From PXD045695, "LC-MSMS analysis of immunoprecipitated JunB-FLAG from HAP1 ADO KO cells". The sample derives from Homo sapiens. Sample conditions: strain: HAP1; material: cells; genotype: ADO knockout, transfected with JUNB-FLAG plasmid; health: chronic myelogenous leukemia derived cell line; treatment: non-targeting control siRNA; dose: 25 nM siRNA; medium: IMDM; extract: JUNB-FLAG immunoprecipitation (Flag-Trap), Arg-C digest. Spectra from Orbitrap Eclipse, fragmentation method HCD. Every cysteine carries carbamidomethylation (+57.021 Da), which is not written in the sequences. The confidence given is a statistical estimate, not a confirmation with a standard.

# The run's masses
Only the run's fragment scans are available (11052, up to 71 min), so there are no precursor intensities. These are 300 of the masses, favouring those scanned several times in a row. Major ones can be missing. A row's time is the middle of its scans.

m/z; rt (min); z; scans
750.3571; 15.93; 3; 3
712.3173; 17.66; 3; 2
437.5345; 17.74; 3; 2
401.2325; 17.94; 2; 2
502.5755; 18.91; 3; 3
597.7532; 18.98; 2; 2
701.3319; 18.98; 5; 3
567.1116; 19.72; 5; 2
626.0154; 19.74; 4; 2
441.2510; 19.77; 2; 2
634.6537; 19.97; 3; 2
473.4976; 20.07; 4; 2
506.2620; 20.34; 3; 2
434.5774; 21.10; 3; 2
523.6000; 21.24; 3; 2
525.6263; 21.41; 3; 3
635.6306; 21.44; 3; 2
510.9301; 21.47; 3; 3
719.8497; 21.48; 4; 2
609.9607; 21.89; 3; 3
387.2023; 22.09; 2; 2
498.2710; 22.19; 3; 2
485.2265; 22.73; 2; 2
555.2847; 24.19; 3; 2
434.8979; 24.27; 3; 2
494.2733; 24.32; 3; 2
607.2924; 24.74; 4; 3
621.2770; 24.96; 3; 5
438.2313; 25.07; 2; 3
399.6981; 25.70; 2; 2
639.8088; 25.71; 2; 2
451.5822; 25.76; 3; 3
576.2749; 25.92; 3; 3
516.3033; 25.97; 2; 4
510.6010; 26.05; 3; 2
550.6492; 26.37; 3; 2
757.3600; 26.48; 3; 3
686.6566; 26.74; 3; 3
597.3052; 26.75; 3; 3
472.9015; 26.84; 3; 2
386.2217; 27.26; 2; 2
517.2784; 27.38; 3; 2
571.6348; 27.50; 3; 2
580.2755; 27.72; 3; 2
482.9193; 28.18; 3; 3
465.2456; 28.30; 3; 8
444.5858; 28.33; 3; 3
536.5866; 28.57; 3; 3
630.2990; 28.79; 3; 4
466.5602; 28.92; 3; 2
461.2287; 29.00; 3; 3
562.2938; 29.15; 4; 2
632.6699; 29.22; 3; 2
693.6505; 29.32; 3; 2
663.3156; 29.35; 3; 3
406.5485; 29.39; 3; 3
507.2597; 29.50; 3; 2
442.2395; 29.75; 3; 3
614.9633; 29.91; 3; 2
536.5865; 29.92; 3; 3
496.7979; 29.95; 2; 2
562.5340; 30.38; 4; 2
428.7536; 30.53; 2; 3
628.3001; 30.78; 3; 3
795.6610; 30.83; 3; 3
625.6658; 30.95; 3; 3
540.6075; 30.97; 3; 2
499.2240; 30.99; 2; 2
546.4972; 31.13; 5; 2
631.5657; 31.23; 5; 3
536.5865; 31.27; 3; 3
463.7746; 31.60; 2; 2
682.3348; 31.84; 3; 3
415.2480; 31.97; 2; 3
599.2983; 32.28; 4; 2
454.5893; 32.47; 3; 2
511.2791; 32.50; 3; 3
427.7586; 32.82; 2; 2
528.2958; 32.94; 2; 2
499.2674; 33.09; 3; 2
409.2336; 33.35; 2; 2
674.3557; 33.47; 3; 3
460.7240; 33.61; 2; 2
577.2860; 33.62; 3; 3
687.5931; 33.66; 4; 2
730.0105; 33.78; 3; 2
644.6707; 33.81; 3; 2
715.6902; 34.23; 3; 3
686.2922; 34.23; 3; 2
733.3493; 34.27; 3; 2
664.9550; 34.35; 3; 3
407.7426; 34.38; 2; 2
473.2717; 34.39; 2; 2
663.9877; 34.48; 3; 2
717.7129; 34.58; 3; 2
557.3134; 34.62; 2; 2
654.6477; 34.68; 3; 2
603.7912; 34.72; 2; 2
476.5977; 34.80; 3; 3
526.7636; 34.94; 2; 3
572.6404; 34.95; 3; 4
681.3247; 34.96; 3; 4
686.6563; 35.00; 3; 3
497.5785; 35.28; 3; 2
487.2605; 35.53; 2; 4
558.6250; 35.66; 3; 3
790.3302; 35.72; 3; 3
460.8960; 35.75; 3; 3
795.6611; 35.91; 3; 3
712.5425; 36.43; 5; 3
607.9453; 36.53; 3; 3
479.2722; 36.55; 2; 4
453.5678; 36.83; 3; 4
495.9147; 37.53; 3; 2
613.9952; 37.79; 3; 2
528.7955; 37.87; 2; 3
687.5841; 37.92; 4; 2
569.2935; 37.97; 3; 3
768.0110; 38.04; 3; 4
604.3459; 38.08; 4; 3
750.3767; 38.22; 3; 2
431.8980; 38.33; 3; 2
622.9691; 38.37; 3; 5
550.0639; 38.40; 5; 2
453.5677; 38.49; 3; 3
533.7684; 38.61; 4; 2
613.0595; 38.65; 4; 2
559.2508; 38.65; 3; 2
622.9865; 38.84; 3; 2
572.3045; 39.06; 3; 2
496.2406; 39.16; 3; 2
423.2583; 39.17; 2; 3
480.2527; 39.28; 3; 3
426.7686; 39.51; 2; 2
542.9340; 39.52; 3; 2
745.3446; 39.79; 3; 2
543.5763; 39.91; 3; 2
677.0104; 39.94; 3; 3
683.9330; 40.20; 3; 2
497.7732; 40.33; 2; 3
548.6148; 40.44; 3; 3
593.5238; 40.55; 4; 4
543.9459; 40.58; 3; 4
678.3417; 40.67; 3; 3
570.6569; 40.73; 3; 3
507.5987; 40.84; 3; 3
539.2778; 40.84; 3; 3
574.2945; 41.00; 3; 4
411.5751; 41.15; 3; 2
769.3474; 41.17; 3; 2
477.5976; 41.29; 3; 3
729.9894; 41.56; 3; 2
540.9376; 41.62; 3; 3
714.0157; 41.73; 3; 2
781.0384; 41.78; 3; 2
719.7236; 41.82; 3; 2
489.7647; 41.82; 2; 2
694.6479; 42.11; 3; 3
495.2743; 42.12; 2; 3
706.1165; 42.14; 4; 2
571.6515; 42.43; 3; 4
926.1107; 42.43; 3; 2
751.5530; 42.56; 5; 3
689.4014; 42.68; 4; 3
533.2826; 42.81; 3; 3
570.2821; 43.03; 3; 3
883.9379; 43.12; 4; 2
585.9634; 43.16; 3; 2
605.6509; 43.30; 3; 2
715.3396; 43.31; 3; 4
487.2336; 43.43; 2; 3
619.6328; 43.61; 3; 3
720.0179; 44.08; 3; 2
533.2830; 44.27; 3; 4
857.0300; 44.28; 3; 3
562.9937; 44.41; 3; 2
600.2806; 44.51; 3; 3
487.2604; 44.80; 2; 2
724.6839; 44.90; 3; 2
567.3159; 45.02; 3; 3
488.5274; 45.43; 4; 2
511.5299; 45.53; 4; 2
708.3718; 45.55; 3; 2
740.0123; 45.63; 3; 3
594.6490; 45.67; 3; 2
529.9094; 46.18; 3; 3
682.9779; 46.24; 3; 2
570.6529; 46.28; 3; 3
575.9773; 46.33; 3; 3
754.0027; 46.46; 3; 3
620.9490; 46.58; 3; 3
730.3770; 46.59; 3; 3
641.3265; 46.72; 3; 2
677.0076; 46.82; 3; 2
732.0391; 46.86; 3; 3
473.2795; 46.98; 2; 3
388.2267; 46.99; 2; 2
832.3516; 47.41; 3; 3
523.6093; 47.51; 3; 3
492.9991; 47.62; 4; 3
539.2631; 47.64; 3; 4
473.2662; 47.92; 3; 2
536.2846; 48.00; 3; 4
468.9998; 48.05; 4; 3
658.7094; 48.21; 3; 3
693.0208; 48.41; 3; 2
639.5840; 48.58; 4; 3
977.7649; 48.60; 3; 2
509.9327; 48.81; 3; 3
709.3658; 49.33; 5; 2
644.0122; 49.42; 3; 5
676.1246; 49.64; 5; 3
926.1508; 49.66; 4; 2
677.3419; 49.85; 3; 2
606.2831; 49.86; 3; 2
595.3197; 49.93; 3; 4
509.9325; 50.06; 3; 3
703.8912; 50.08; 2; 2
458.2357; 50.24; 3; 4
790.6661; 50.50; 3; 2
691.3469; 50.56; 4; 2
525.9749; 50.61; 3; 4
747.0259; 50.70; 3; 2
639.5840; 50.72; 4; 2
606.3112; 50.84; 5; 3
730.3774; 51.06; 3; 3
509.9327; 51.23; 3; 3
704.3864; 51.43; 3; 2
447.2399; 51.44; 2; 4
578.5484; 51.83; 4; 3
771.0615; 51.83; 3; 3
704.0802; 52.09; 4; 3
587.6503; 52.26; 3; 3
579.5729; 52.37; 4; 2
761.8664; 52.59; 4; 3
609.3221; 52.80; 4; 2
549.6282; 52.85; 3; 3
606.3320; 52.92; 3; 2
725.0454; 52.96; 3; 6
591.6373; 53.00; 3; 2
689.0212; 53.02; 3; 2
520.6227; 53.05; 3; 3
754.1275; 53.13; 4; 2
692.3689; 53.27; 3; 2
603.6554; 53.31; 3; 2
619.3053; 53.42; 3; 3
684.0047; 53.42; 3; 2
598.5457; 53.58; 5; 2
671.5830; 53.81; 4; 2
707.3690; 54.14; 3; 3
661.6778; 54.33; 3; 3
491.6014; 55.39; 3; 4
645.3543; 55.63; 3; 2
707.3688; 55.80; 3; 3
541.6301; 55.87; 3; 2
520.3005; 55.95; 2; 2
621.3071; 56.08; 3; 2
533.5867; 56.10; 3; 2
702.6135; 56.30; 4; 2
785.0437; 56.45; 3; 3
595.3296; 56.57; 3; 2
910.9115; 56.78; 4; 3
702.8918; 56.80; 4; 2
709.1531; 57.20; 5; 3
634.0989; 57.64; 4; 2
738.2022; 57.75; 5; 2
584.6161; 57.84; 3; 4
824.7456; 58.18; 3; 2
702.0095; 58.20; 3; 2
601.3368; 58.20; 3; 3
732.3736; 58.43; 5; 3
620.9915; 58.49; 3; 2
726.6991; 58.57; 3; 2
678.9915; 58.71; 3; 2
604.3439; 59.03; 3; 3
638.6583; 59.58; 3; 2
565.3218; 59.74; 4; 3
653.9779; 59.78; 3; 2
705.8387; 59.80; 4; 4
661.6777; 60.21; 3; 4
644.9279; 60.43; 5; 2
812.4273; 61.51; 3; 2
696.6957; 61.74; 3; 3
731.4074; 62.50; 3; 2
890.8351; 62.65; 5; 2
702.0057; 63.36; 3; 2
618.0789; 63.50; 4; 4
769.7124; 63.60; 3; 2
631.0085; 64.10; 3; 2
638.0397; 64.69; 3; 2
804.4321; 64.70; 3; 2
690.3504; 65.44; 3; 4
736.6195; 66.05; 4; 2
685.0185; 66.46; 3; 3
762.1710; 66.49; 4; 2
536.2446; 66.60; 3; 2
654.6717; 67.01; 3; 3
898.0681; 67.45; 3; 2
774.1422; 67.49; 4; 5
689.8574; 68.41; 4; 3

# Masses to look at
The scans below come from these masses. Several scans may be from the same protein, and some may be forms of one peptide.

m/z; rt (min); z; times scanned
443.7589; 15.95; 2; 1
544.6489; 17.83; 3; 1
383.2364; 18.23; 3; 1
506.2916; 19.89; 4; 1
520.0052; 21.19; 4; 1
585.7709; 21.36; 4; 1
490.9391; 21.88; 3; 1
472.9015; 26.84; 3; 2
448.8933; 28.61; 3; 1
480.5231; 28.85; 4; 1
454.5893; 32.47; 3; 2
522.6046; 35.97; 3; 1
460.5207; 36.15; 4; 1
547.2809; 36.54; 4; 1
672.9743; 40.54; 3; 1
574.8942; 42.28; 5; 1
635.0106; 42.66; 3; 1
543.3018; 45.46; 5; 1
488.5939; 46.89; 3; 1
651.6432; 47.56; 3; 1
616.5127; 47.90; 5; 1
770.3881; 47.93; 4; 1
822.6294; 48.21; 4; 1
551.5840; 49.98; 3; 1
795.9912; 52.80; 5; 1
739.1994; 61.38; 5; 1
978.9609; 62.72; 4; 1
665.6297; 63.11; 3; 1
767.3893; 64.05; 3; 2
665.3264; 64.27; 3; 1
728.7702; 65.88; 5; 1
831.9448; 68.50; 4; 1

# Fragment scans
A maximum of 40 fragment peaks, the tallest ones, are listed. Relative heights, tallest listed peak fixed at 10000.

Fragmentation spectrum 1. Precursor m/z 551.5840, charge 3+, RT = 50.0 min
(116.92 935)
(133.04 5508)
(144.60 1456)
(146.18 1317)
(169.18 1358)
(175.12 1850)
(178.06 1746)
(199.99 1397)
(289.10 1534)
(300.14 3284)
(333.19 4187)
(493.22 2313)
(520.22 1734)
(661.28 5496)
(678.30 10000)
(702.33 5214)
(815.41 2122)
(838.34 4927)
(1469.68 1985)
Peptide call: MPAMLTGLCQGCGTR
Assignment confidence: 0.99
Fragment ions:
175.12 y1
333.19 y3
493.22 y4
678.30 y6
838.34 y7
300.14 b3
702.33 b7
815.41 b8
661.28 y6-17
289.10 internal CQ
133.04 imm(C(cam))

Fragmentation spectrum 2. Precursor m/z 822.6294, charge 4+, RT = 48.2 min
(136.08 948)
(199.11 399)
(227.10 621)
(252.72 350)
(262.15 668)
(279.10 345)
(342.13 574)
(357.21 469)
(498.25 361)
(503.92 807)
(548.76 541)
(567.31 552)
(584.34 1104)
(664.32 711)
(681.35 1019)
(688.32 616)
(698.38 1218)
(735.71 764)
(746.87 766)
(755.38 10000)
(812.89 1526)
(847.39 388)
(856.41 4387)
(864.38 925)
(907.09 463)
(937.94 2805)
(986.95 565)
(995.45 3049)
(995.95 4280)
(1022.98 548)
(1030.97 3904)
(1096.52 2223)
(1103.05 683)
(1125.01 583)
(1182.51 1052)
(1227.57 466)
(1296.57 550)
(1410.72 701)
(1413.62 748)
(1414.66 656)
Peptide call: DKLNINPEDGMADYSDPSYVKQMERESR
Assignment confidence: 0.90
Fragment ions:
262.15 y2
755.38 y12^2+
503.92 y12^3+
812.89 y13^2+
856.41 y14^2+
937.94 y15^2+
995.45 y16^2+
1030.97 y17^2+
1125.01 y19^2+
1182.51 y20^2+
357.21 b3
584.34 b5
698.38 b6
1096.52 b10
548.76 b10^2+
1227.57 b11
1413.62 b13
746.87 y12-17^2+
847.39 y14-18^2+
986.95 y16-17^2+
227.10 b2-17
567.31 b5-17
681.35 b6-17
279.10 internal DY
342.13 internal PED
136.08 imm(Y)
995.95 y16^2+ 13C

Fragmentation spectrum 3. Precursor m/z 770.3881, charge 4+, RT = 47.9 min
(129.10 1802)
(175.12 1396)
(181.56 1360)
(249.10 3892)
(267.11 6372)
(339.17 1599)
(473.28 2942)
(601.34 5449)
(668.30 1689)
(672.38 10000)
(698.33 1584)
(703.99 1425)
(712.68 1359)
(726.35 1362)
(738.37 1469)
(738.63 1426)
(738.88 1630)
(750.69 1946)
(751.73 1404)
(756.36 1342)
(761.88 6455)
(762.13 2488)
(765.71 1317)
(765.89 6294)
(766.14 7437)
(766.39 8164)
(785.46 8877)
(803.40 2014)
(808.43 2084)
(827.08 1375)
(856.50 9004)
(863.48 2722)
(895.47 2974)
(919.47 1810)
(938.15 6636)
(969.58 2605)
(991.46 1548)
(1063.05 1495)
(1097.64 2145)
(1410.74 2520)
Peptide call: EHGAFDAVKCTHWAEGGKGALALAQAVQR
Assignment confidence: 0.90
Fragment ions:
175.12 y1
473.28 y4
601.34 y5
672.38 y6
785.46 y7
856.50 y8
969.58 y9
1097.64 y11
863.48 y17^2+
895.47 y25^3+
938.15 y27^3+
267.11 b2
991.46 b18^2+
703.99 b20^3+
249.10 b2-18
668.30 b12-18^2+
765.89 precursor-18^4+
766.14 precursor-17^4+
766.39 precursor-17^4+ 13C

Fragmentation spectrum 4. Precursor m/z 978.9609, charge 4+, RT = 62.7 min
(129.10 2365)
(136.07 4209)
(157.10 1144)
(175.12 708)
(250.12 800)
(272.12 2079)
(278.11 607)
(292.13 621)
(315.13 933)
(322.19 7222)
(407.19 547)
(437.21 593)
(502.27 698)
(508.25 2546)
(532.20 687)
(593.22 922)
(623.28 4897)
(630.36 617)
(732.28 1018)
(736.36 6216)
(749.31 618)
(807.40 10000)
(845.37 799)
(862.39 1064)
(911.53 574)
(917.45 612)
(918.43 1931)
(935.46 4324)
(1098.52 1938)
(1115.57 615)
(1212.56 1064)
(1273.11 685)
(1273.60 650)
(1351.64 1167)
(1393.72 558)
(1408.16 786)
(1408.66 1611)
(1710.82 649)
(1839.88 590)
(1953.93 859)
Peptide call: GVDYNAEIPFEKKPALGFYDTSEENYQALDADFR
Assignment confidence: 0.90
Fragment ions:
175.12 y1
322.19 y2
437.21 y3
508.25 y4
623.28 y5
736.36 y6
807.40 y7
935.46 y8
1098.52 y9
1212.56 y10
157.10 b2
272.12 b3
749.31 b7
862.39 b8
1408.16 b25^2+
917.45 y8-18
918.43 y8-17
532.20 b5-17
732.28 b7-17
845.37 b8-17
129.10 a2
250.12 internal YN-28
278.11 internal YN
292.13 internal YQ
315.13 internal NAE
502.27 internal PFEK
630.36 internal PFEKK
136.07 imm(Y)
1408.66 b25^2+ 13C

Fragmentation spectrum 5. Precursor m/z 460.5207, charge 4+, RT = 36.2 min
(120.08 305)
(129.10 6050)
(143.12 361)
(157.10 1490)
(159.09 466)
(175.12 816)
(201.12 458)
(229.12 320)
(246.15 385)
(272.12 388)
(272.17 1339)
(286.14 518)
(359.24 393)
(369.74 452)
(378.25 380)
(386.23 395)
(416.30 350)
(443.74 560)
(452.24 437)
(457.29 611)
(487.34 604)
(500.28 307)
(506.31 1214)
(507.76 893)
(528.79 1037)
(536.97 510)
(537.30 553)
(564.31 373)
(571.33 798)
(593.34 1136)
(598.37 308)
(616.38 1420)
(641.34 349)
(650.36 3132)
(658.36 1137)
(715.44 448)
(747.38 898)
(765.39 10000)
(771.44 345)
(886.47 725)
Peptide call: KNLKWIGLDLSNGKPR
Assignment confidence: 0.99
Fragment ions:
175.12 y1
272.17 y2
457.29 y4
571.33 y5
658.36 y6
771.44 y7
386.23 y7^2+
886.47 y8
443.74 y8^2+
500.28 y9^2+
528.79 y10^2+
641.34 y6-17
286.14 internal GLD
159.09 imm(W)

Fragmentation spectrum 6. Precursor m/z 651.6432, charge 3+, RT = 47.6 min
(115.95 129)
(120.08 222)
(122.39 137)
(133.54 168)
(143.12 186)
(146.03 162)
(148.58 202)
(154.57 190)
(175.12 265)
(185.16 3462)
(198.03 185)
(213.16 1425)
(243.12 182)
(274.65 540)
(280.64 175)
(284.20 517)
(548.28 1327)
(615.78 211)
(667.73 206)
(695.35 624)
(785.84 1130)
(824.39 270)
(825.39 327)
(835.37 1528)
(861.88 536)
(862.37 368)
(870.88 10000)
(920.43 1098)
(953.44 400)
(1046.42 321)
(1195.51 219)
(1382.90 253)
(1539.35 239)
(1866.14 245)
Peptide call: LVAVCRDGEEEFPFER
Assignment confidence: 0.99
Fragment ions:
175.12 y1
548.28 y4
274.65 y4^2+
695.35 y5
953.44 y7
785.84 y12^2+
835.37 y13^2+
870.88 y14^2+
920.43 y15^2+
213.16 b2
284.20 b3
825.39 b14^2+
861.88 y14-18^2+
862.37 y14-17^2+
185.16 a2
120.08 imm(F)

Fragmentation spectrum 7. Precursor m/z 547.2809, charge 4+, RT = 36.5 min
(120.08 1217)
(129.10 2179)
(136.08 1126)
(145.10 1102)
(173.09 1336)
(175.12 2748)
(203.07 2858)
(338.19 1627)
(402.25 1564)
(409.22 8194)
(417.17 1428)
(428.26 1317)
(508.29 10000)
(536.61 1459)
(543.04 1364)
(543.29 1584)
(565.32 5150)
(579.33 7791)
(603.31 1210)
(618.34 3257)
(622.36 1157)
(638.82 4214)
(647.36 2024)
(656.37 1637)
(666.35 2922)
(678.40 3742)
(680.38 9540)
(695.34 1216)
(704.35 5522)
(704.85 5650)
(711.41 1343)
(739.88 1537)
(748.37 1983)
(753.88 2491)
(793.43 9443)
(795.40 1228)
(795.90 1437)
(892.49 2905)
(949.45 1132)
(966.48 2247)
Peptide call: FLRSEDGSGKGAAMVTAVAYR
Assignment confidence: 0.99
Fragment ions:
175.12 y1
338.19 y2
409.22 y3
508.29 y4
579.33 y5
680.38 y6
748.37 b6
949.45 b9
603.31 b12^2+
638.82 b13^2+
704.35 b14^2+
753.88 b15^2+
536.61 b16^3+
892.49 y8-18
695.34 b14-18^2+
795.40 b16-18^2+
145.10 internal TA-28
173.09 internal TA
120.08 imm(F)
136.08 imm(Y)
704.85 b14^2+ 13C
795.90 b16-18^2+ 13C
Likely also present: SDVDLYQVR (2+), giving b2 203.07, y3 402.25, b4 417.17, y4 565.32, y5 678.40, y6 793.43

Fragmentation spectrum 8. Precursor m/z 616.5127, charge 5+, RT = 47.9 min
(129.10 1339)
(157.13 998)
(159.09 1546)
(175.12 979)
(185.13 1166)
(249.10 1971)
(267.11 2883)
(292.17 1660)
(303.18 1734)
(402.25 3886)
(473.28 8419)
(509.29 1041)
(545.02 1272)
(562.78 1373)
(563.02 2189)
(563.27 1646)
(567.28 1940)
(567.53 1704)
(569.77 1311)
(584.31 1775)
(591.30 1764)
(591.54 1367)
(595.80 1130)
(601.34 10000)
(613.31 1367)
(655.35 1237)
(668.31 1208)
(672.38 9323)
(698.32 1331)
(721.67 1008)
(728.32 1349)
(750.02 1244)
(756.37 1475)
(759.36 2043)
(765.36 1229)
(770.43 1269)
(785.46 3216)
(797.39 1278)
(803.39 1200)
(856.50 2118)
Same neutral mass as scan 3, in a different charge state and at about the same time. Shared peaks include scan 3's b2, y1, y4, y5, y6, y7 and y8.
Peptide call: EHGAFDAVKCTHWAEGGKGALALAQAVQR
Assignment confidence: 0.90
Fragment ions:
175.12 y1
303.18 y2
402.25 y3
473.28 y4
601.34 y5
672.38 y6
785.46 y7
856.50 y8
770.43 y16^2+
267.11 b2
765.36 b22^3+
584.31 y5-17
249.10 b2-18
157.13 internal AL-28
185.13 internal AL
159.09 imm(W)

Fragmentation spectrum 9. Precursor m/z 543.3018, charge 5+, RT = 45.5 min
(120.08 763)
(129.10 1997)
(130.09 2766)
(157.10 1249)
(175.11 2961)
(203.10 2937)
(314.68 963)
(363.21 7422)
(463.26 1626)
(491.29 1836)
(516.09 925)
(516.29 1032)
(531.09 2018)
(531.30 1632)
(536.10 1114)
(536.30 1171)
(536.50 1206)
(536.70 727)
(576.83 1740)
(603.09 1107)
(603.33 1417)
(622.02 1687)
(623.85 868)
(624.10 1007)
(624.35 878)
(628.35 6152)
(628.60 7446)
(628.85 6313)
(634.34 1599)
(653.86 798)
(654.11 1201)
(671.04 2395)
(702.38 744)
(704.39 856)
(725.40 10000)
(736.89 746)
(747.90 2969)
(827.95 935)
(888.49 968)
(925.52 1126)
Peptide call: TTTGNKVFGALKGAVDGGLSIPHSTKR
Assignment confidence: 0.90
Fragment ions:
491.29 y4
628.35 y5
314.68 y5^2+
725.40 y6
363.21 y6^2+
925.52 y8
463.26 y8^2+
576.83 y11^2+
634.34 y12^2+
747.90 y15^2+
622.02 y19^3+
671.04 y20^3+
203.10 b2
702.38 b7
175.11 a2
120.08 imm(F)

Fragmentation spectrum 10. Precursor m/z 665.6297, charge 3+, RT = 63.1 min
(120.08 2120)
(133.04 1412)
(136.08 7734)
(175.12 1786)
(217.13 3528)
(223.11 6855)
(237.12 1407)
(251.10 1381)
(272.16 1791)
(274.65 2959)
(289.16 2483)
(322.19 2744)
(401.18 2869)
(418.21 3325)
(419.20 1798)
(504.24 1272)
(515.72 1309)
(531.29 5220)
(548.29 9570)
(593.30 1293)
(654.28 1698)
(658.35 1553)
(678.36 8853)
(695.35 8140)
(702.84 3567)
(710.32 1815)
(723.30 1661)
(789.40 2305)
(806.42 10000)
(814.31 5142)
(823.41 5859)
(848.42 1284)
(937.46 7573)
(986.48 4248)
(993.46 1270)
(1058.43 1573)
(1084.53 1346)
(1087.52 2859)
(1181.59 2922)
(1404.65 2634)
Peptide call: CKAYMCPFMQFIEGGR
Assignment confidence: 0.99
Fragment ions:
175.12 y1
289.16 y3
418.21 y4
531.29 y5
678.36 y6
806.42 y7
937.46 y8
1084.53 y9
1181.59 y10
654.28 b5
814.31 b6
1058.43 b8
789.40 y7-17
133.04 a1
120.08 imm(F)
136.08 imm(Y)
Likely also present: SYTGLAPGYTYQFPEFR (3+), giving b2 251.10, y2 322.19, y4 548.29, b6 593.30, y5 695.35, y6 823.41, y7 986.48, y8 1087.52, y11 1404.65

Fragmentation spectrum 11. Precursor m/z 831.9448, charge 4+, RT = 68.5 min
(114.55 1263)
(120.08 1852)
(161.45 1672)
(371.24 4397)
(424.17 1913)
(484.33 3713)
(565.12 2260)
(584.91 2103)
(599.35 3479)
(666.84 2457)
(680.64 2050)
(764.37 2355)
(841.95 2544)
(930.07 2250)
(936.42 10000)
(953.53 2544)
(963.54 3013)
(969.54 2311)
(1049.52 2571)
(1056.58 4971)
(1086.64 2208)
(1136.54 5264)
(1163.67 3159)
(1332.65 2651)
Peptide call: QLNEAHKSLNFVSTLLQITMSEQLDLPVR
Assignment confidence: 0.60
Not ruled out: anything else (confidence 0.40)
Fragment ions:
371.24 y3
484.33 y4
599.35 y5
969.54 y8
1056.58 y9
841.95 b15^2+
963.54 y17-18^2+
953.53 b17-18^2+
120.08 imm(F)

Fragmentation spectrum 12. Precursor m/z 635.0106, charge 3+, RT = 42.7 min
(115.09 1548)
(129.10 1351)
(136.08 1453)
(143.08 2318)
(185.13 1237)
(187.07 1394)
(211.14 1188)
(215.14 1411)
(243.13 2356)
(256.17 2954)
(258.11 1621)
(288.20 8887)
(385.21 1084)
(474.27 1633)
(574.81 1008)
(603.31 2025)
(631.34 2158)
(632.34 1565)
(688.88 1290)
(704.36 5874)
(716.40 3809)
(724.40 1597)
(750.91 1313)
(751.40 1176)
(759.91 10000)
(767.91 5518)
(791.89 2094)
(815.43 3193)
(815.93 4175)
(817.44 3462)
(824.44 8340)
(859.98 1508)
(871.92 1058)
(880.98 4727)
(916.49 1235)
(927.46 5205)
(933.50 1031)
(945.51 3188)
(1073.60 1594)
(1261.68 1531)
Peptide call: AALESGISTKQLTEADLR
Assignment confidence: 0.99
Fragment ions:
288.20 y2
474.27 y4
603.31 y5
704.36 y6
817.44 y7
945.51 y8
1073.60 y9
1261.68 y11
631.34 y11^2+
716.40 y13^2+
759.91 y14^2+
824.44 y15^2+
880.98 y16^2+
916.49 y17^2+
143.08 b2
256.17 b3
385.21 b4
750.91 b15^2+
751.40 y14-17^2+
815.43 y15-18^2+
815.93 y15-17^2+
115.09 a2
185.13 internal AL
187.07 internal AD
215.14 internal LT
243.13 internal LE

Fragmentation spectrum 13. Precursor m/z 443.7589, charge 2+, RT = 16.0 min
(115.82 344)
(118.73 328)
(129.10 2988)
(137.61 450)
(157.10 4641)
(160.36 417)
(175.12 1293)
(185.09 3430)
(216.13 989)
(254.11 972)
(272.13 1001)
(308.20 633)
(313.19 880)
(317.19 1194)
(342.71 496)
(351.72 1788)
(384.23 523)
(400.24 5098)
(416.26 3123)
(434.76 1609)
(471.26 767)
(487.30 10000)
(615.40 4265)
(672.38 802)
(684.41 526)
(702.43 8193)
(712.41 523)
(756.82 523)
Peptide call: SPSKAVAAR
Assignment confidence: 0.99
Fragment ions:
175.12 y1
317.19 y3
416.26 y4
487.30 y5
615.40 y6
308.20 y6^2+
702.43 y7
351.72 y7^2+
400.24 y8^2+
185.09 b2
272.13 b3
471.26 b5
712.41 b8
254.11 b3-18
157.10 a2
684.41 a8
434.76 precursor-18^2+
216.13 internal SK
313.19 internal PSK

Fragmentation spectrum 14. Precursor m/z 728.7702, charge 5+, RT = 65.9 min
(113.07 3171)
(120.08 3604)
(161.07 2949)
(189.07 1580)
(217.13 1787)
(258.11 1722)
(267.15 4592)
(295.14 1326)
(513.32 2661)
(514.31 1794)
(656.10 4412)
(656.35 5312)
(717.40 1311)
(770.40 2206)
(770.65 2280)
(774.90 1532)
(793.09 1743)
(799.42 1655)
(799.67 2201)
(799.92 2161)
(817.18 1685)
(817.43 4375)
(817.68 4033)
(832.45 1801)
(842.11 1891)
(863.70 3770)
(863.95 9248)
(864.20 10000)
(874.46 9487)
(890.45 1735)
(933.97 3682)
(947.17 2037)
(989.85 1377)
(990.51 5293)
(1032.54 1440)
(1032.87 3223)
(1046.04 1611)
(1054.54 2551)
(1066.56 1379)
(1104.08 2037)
Peptide call: no peptide assigned

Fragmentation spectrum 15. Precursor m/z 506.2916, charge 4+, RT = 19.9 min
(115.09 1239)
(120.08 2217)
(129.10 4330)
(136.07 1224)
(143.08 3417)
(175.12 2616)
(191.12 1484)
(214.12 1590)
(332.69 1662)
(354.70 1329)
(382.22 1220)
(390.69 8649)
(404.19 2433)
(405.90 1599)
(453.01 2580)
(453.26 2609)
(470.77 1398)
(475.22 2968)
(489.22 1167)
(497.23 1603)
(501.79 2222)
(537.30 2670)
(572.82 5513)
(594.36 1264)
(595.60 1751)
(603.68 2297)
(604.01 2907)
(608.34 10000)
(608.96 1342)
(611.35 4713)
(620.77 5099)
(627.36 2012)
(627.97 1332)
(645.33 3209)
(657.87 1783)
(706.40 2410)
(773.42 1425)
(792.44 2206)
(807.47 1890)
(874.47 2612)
Peptide call: AAAPKATPVAAAKTKGLAGGDR
Assignment confidence: 0.99
Fragment ions:
175.12 y1
404.19 y4
475.22 y5
645.33 y7
773.42 y8
874.47 y9
501.79 y10^2+
537.30 y11^2+
572.82 y12^2+
382.22 y12^3+
608.34 y13^2+
405.90 y13^3+
657.87 y14^2+
706.40 y15^2+
792.44 y17^2+
603.68 y19^3+
453.01 y19^4+
627.36 y20^3+
470.77 y20^4+
143.08 b2
214.12 b3
611.35 b7
354.70 b8^2+
807.47 b9
115.09 a2
594.36 internal PKATPV
453.26 y19^4+ 13C
604.01 y19^3+ 13C

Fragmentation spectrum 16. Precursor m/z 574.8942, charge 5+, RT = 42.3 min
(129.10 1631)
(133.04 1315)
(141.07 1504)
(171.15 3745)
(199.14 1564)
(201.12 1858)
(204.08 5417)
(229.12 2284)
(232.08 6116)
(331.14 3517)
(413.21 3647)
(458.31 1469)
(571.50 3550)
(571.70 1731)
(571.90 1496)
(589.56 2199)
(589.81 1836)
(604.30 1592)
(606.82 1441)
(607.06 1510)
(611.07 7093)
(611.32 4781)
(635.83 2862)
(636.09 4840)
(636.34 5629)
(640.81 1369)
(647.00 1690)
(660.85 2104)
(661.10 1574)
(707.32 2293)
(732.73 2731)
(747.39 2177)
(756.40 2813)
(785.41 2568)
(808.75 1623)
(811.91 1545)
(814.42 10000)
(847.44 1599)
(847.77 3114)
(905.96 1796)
Peptide call: CAVVSSAGSLKSSQLGREIDDHDAVLR
Assignment confidence: 0.90
Fragment ions:
458.31 y4
413.21 y7^2+
905.96 y16^2+
604.30 y16^3+
647.00 y17^3+
732.73 y20^3+
756.40 y21^3+
785.41 y22^3+
814.42 y23^3+
847.44 y24^3+
232.08 b2
331.14 b3
133.04 a1
204.08 a2
571.50 precursor-17^5+
171.15 internal VV-28
199.14 internal VV
201.12 internal SL
229.12 internal ID
571.70 precursor-17^5+ 13C
571.90 precursor-17^5+ 13C2
847.77 y24^3+ 13C

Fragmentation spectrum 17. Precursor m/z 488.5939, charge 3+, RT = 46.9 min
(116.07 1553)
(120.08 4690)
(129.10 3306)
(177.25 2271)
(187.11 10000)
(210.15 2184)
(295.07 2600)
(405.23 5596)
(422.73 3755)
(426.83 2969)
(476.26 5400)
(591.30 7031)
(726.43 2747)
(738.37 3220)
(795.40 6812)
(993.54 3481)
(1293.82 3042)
Peptide call: DVQKVVGFDAVMR
Assignment confidence: 0.90
Fragment ions:
405.23 y3
591.30 y5
738.37 y6
795.40 y7
993.54 y9
726.43 b7
187.11 a2
120.08 imm(F)

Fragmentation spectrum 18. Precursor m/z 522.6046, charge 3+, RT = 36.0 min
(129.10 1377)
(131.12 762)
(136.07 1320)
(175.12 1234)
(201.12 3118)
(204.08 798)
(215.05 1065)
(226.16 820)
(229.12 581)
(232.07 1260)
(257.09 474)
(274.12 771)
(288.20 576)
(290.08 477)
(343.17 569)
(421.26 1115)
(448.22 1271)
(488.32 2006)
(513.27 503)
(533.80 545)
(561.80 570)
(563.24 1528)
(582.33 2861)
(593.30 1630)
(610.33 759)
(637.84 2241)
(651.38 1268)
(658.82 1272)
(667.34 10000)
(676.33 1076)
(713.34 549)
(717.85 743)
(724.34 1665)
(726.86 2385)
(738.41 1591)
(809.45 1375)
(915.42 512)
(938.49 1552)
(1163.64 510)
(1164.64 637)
Peptide call: LCEPKEASYSLIR
Assignment confidence: 0.99
Fragment ions:
175.12 y1
288.20 y2
488.32 y4
651.38 y5
738.41 y6
809.45 y7
938.49 y8
533.80 y9^2+
1163.64 y10
582.33 y10^2+
726.86 y12^2+
274.12 b2
915.42 b8
637.84 y11-18^2+
717.85 y12-18^2+
513.27 internal PKEAS
676.33 internal PKEASY
136.07 imm(Y)
1164.64 y10 13C
Likely also present: ACPREVQMGDFVR (3+), giving b2 232.07, y3 421.26, y5 593.30, b6 713.34, y6 724.34

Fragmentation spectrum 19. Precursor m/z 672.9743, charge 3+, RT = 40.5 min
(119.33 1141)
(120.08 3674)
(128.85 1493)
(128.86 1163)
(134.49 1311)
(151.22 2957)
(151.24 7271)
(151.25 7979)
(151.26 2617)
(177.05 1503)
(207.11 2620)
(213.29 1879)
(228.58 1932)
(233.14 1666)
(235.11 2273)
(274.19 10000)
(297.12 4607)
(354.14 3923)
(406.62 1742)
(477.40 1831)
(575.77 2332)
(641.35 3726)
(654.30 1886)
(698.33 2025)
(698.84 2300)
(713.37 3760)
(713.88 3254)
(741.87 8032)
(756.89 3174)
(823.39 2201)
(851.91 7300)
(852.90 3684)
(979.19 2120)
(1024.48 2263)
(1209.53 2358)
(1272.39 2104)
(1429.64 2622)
Peptide call: EGQGYSFVSRGEMEADVR
Assignment confidence: 0.90
Fragment ions:
274.19 y2
698.33 y12^2+
741.87 y13^2+
823.39 y14^2+
851.91 y15^2+
297.12 b3-18
354.14 b4-18
575.77 b11-18^2+
120.08 imm(F)

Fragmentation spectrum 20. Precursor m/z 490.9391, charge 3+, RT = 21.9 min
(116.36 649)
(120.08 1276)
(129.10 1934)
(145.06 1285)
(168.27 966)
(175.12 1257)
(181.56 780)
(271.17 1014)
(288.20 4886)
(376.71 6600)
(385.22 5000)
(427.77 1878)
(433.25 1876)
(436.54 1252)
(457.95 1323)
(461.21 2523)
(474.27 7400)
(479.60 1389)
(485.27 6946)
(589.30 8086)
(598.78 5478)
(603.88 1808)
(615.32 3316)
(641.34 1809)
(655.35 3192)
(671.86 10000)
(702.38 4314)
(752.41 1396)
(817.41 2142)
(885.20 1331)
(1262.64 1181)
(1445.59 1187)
Peptide call: KLRQQDLDGELR
Assignment confidence: 0.99
Fragment ions:
175.12 y1
288.20 y2
474.27 y4
589.30 y5
702.38 y6
817.41 y7
615.32 y10^2+
671.86 y11^2+
385.22 b6^2+
752.41 b6-17
376.71 b6-17^2+
433.25 b7-17^2+
485.27 precursor-17^3+

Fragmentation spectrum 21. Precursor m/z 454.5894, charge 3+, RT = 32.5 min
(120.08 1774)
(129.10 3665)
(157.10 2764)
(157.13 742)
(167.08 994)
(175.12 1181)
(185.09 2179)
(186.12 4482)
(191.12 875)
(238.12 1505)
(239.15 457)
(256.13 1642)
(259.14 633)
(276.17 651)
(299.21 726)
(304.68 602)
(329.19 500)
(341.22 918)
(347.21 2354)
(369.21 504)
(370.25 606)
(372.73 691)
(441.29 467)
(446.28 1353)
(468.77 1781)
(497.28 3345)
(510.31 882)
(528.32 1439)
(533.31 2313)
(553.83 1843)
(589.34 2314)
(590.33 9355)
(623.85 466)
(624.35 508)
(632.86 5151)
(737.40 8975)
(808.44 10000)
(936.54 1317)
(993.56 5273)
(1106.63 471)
Peptide call: no confident match

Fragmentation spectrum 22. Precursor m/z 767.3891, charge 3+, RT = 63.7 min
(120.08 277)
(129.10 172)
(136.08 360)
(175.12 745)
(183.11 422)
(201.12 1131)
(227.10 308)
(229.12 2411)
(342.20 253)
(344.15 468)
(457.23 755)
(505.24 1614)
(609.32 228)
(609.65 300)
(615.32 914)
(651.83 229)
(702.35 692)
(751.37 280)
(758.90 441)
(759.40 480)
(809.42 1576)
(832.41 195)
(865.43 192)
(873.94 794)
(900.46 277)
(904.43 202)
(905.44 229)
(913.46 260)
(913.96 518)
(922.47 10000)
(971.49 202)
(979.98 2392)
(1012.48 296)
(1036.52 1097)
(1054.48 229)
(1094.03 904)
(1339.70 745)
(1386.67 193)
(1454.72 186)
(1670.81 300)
Peptide call: LDIDPETITWQRVLDTNDR
Assignment confidence: 0.99
Fragment ions:
175.12 y1
505.24 y4
832.41 y7
651.83 y10^2+
702.35 y11^2+
758.90 y12^2+
809.42 y13^2+
873.94 y14^2+
922.47 y15^2+
979.98 y16^2+
1036.52 y17^2+
1094.03 y18^2+
229.12 b2
342.20 b3
457.23 b4
971.49 y8-17
1386.67 y11-17
865.43 y14-17^2+
913.46 y15-18^2+
913.96 y15-17^2+
201.12 a2
227.10 internal PE
344.15 internal DID
759.40 y12^2+ 13C

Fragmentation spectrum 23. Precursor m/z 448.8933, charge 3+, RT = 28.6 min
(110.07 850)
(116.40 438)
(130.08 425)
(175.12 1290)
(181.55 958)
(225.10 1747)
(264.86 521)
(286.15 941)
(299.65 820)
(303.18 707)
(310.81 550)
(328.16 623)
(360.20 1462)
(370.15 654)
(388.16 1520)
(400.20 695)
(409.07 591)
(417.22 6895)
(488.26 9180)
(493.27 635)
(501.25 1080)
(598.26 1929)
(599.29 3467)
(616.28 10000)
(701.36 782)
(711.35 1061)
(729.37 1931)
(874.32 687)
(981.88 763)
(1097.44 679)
Peptide call: HSYIDLQAGGGAR
Assignment confidence: 0.99
Fragment ions:
175.12 y1
303.18 y3
360.20 y4
417.22 y5
488.26 y6
225.10 b2
388.16 b3
501.25 b4
616.28 b5
729.37 b6
286.15 y3-17
400.20 y5-17
599.29 y7-17
598.26 b5-18
711.35 b6-18
701.36 a6
110.07 imm(H)

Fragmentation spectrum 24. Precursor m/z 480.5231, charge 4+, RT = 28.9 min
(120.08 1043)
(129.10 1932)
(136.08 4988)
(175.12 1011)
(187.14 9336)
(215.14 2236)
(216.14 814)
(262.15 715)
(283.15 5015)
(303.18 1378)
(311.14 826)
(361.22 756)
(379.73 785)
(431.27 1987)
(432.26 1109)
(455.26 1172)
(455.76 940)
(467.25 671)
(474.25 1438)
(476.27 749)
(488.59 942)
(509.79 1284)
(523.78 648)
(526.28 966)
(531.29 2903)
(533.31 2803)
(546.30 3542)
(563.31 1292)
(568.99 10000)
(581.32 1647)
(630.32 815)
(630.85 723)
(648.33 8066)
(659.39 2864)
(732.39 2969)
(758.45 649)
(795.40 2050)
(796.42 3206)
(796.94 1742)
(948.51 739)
Peptide call: TLLKERYQEVLDKQR
Assignment confidence: 0.99
Fragment ions:
175.12 y1
303.18 y2
431.27 y3
216.14 y3^2+
546.30 y4
659.39 y5
758.45 y6
379.73 y6^2+
732.39 y11^2+
488.59 y11^3+
796.42 y12^2+
531.29 y12^3+
568.99 y13^3+
455.26 y14^4+
215.14 b2
581.32 b9^2+
630.85 b10^2+
187.14 a2
476.27 precursor-17^4+
136.08 imm(Y)

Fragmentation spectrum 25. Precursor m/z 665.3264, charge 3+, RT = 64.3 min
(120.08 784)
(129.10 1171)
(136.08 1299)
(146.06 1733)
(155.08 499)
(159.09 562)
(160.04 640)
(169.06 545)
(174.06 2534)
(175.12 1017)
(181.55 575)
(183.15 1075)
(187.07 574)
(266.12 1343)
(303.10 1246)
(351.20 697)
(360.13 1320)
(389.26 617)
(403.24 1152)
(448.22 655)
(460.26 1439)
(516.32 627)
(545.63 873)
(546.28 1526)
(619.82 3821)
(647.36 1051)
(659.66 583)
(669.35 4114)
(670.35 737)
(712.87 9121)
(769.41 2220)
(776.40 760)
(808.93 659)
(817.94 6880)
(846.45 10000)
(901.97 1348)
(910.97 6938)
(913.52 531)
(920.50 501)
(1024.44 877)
Peptide call: [+42.0106]-MEGPLSVFGDRSTGETIR
Assignment confidence: 0.99
Fragment ions:
175.12 y1
389.26 y3
460.26 y8^2+
546.28 y10^2+
619.82 y11^2+
669.35 y12^2+
712.87 y13^2+
769.41 y14^2+
817.94 y15^2+
545.63 y15^3+
846.45 y16^2+
910.97 y17^2+
174.06 b1
303.10 b2
360.13 b3
808.93 y15-18^2+
901.97 y17-18^2+
146.06 a1
659.66 precursor-17^3+
155.08 internal GP
120.08 imm(F)
Likely also present: DAGDKDKEQELSEEDKQLQDELEMLVER (5+), giving b2 187.07, y3 403.24, y4 516.32, y5 647.36, y6 776.40

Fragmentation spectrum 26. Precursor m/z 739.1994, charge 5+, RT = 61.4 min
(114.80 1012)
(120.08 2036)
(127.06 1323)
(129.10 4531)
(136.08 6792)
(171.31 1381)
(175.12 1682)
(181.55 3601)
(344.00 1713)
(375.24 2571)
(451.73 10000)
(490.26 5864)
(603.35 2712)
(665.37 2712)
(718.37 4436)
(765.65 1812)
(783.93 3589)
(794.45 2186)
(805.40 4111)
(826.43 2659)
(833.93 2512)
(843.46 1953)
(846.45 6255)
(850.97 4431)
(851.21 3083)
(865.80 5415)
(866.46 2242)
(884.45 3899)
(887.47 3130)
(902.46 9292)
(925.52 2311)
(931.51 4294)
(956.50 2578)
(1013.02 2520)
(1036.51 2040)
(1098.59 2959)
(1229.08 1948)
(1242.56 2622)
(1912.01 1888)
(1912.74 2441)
Peptide call: FLEKFKPGKWMIQYNNLNLKTPVPSDIDISR
Assignment confidence: 0.90
Fragment ions:
175.12 y1
375.24 y3
490.26 y4
603.35 y5
718.37 y6
805.40 y7
902.46 y8
451.73 y8^2+
1098.59 y10
665.37 b5
1013.02 b16^2+
884.45 y8-18
120.08 imm(F)
136.08 imm(Y)

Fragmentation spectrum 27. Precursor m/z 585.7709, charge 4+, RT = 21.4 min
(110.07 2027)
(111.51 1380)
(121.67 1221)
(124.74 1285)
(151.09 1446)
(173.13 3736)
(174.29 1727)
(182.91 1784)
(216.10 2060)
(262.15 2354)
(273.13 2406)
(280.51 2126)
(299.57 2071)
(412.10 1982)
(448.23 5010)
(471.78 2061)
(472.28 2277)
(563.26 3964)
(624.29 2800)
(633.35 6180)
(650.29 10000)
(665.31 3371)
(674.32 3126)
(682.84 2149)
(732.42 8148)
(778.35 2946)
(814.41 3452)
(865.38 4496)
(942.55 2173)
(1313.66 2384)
Peptide call: NWKERQSETSTQSQSDWSR
Assignment confidence: 0.90
Fragment ions:
262.15 y2
448.23 y3
563.26 y4
650.29 y5
778.35 y6
865.38 y7
674.32 b11^2+
665.31 b11-18^2+
273.13 a2
216.10 internal QS

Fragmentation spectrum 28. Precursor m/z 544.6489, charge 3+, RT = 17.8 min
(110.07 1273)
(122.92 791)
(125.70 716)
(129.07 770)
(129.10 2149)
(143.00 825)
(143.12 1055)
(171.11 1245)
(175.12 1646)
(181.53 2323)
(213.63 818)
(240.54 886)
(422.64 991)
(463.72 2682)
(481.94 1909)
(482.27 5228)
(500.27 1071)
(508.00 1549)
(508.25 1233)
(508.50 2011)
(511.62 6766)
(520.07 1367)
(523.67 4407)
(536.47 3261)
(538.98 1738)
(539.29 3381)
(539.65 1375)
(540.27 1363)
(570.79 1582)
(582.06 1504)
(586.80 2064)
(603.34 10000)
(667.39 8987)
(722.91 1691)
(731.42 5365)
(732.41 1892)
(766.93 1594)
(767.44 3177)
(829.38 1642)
Peptide call: VAQKKASFLRAQER
Assignment confidence: 0.90
Fragment ions:
175.12 y1
539.29 y9^2+
603.34 y10^2+
667.39 y11^2+
731.42 y12^2+
766.93 y13^2+
511.62 y13^3+
171.11 b2
722.91 y12-17^2+
143.12 a2
538.98 precursor-17^3+

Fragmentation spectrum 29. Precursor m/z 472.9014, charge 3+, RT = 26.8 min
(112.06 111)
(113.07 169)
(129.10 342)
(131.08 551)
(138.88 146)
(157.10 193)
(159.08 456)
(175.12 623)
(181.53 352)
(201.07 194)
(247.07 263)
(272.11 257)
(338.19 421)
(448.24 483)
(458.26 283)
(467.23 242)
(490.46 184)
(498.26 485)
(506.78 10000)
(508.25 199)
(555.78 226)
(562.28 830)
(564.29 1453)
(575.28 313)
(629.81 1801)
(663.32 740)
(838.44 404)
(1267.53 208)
Peptide call: GTMDPALREAAER
Assignment confidence: 0.99
Fragment ions:
175.12 y1
575.28 y5
458.26 y8^2+
506.78 y9^2+
564.29 y10^2+
629.81 y11^2+
159.08 b2
498.26 y9-17^2+
555.78 y10-17^2+
272.11 b3-18
131.08 a2
467.23 precursor-17^3+
247.07 internal MD

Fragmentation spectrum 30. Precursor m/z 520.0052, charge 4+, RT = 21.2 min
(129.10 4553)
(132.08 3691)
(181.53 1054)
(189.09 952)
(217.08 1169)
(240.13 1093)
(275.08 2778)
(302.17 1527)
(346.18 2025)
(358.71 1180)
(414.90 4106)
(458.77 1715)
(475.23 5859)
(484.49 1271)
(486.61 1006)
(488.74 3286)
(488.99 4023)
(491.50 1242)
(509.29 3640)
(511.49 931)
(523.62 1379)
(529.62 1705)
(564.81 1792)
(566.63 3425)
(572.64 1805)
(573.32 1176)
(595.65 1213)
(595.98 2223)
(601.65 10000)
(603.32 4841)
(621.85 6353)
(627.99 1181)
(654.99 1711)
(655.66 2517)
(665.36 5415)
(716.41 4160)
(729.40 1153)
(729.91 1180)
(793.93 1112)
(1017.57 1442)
Peptide call: NCSEEKSPQTSILKEGNR
Assignment confidence: 0.99
Fragment ions:
346.18 y3
475.23 y4
603.32 y5
302.17 y5^2+
716.41 y6
358.71 y6^2+
458.77 y8^2+
1017.57 y9
509.29 y9^2+
573.32 y10^2+
621.85 y11^2+
414.90 y11^3+
665.36 y12^2+
729.40 y13^2+
486.61 y13^3+
793.93 y14^2+
529.62 y14^3+
572.64 y15^3+
601.65 y16^3+
654.99 y17^3+
491.50 y17^4+
275.08 b2
564.81 y10-17^2+
189.09 internal TS
217.08 internal SE

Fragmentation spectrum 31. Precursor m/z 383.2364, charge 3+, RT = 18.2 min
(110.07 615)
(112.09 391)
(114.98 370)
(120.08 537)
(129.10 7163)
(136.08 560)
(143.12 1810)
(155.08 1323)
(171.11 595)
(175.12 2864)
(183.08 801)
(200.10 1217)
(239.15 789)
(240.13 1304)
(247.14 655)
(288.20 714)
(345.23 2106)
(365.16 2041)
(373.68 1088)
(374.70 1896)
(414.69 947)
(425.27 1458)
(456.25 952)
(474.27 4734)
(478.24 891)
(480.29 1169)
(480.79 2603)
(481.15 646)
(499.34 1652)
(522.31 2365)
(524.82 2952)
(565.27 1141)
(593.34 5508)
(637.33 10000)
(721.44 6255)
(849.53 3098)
Against scan 28, this peptide measures about 484.24 Da lighter. The peaks in common include scan 28's b2 and y1. Moved by the same mass, divided by the ion's charge: scan 28's y11^2+ to 425.27 (y7^2+ here), y13^2+ to 524.82 (y9^2+ here).
Peptide call: VAQKKASFLR
Assignment confidence: 0.99
Fragment ions:
175.12 y1
288.20 y2
522.31 y4
593.34 y5
721.44 y6
849.53 y7
425.27 y7^2+
524.82 y9^2+
171.11 b2
480.29 y8-18^2+
480.79 y8-17^2+
143.12 a2
200.10 internal AQ
112.09 imm(R-17)
120.08 imm(F)

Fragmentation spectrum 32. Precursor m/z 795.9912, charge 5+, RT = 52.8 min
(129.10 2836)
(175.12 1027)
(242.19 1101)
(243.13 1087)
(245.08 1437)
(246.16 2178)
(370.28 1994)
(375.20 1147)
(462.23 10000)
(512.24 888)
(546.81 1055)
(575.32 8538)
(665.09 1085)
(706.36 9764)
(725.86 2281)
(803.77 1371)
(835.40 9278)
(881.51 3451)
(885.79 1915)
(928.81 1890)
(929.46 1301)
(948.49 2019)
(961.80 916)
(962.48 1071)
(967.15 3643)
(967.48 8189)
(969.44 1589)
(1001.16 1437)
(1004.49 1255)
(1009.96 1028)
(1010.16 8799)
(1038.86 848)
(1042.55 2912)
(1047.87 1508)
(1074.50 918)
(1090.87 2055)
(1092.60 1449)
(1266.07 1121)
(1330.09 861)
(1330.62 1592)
Peptide call: KLKPGEIDPNPETKPARPDPIDMDEDELEMLSEAR
Assignment confidence: 0.99
Fragment ions:
175.12 y1
246.16 y2
375.20 y3
462.23 y4
575.32 y5
706.36 y6
835.40 y7
948.49 y8
242.19 b2
370.28 b3
881.51 b8
546.81 b10^2+
803.77 b22^3+
885.79 b24^3+
928.81 b25^3+
967.15 b26^3+
1010.16 b27^3+
1047.87 b28^3+
1090.87 b29^3+
243.13 internal EI
245.08 internal DE
512.24 internal PGEID
967.48 b26^3+ 13C

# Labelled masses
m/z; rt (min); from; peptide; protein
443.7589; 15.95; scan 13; SPSKAVAAR; SEC61B
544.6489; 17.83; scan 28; VAQKKASFLRAQER; RPL5
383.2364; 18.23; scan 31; VAQKKASFLR; RPL5
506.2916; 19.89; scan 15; AAAPKATPVAAAKTKGLAGGDR; MAP1S
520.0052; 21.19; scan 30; NCSEEKSPQTSILKEGNR; RNF214
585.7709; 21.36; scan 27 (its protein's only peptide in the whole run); NWKERQSETSTQSQSDWSR; SERGEF (rests on one peptide)
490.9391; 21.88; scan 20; KLRQQDLDGELR; CDC5L
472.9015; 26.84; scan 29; GTMDPALREAAER; IPO7
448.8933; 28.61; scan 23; HSYIDLQAGGGAR; FAM171A2
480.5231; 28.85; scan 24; TLLKERYQEVLDKQR; RNF214
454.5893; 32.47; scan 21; unknown; -
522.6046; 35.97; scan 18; LCEPKEASYSLIR; HP1BP3
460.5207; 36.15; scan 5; KNLKWIGLDLSNGKPR; TCP1
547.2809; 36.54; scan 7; FLRSEDGSGKGAAMVTAVAYR; HK2
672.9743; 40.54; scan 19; EGQGYSFVSRGEMEADVR; MPP2
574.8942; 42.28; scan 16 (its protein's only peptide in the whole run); CAVVSSAGSLKSSQLGREIDDHDAVLR; ST6GAL1 (rests on one peptide)
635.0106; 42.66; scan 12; AALESGISTKQLTEADLR; MPP2
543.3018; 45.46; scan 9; TTTGNKVFGALKGAVDGGLSIPHSTKR; RPL5
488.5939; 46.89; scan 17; DVQKVVGFDAVMR; SEC24C
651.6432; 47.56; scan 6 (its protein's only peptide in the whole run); LVAVCRDGEEEFPFER; GGNBP2 (rests on one peptide)
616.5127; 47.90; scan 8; EHGAFDAVKCTHWAEGGKGALALAQAVQR; MTHFD1
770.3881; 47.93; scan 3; EHGAFDAVKCTHWAEGGKGALALAQAVQR; MTHFD1
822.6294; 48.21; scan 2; DKLNINPEDGMADYSDPSYVKQMERESR; CDC5L
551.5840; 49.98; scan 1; MPAMLTGLCQGCGTR; CEMIP2
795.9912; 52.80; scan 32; KLKPGEIDPNPETKPARPDPIDMDEDELEMLSEAR; CDC5L
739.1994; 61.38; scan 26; FLEKFKPGKWMIQYNNLNLKTPVPSDIDISR; MTHFD1
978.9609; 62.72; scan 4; GVDYNAEIPFEKKPALGFYDTSEENYQALDADFR; CDC5L
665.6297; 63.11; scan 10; CKAYMCPFMQFIEGGR; SEC24C (or a close relative)
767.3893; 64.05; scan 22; LDIDPETITWQRVLDTNDR; MTHFD1
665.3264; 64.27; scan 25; [+42.0106]-MEGPLSVFGDRSTGETIR; TCP1
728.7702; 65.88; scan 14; unknown; -
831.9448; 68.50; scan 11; QLNEAHKSLNFVSTLLQITMSEQLDLPVR (uncertain); IPO7, if the peptide is right

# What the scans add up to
- Scans 2, 4, 20 and 32: 4 peptides of Cell division cycle 5-like protein (CDC5L, Q99459). These scans cover residues 122-156, 207-252 and 446-473 of its 802 residues.
- Scans 3, 8, 22 and 26: 3 peptides of C-1-tetrahydrofolate synthase, cytoplasmic (MTHFD1, P11586). These scans cover residues 294-324, 521-539 and 776-804 of its 935 residues.
- Scans 5 and 25: 2 peptides of T-complex protein 1 subunit alpha (TCP1, P17987). These scans cover residues 1-18 and 481-496 of its 556 residues.
- Scans 9, 28 and 31: 3 peptides of Large ribosomal subunit protein uL18 (RPL5, P46777). These scans cover residues 153-179 and 280-293 of its 297 residues.
- Scans 10 and 17: 2 peptides of Protein transport protein Sec24C (SEC24C, P53992). These scans cover residues 428-443 and 742-754 of its 1094 residues. 1 of the peptides could also come from a close relative.
- Scans 12 and 19: 2 peptides of MAGUK p55 subfamily member 2 (MPP2, Q14168). These scans cover residues 419-436 and 506-523 of its 576 residues.
- Scans 24 and 30: 2 peptides of RING finger protein 214 (RNF214, Q8ND24). These scans cover residues 148-165 and 234-248 of its 703 residues.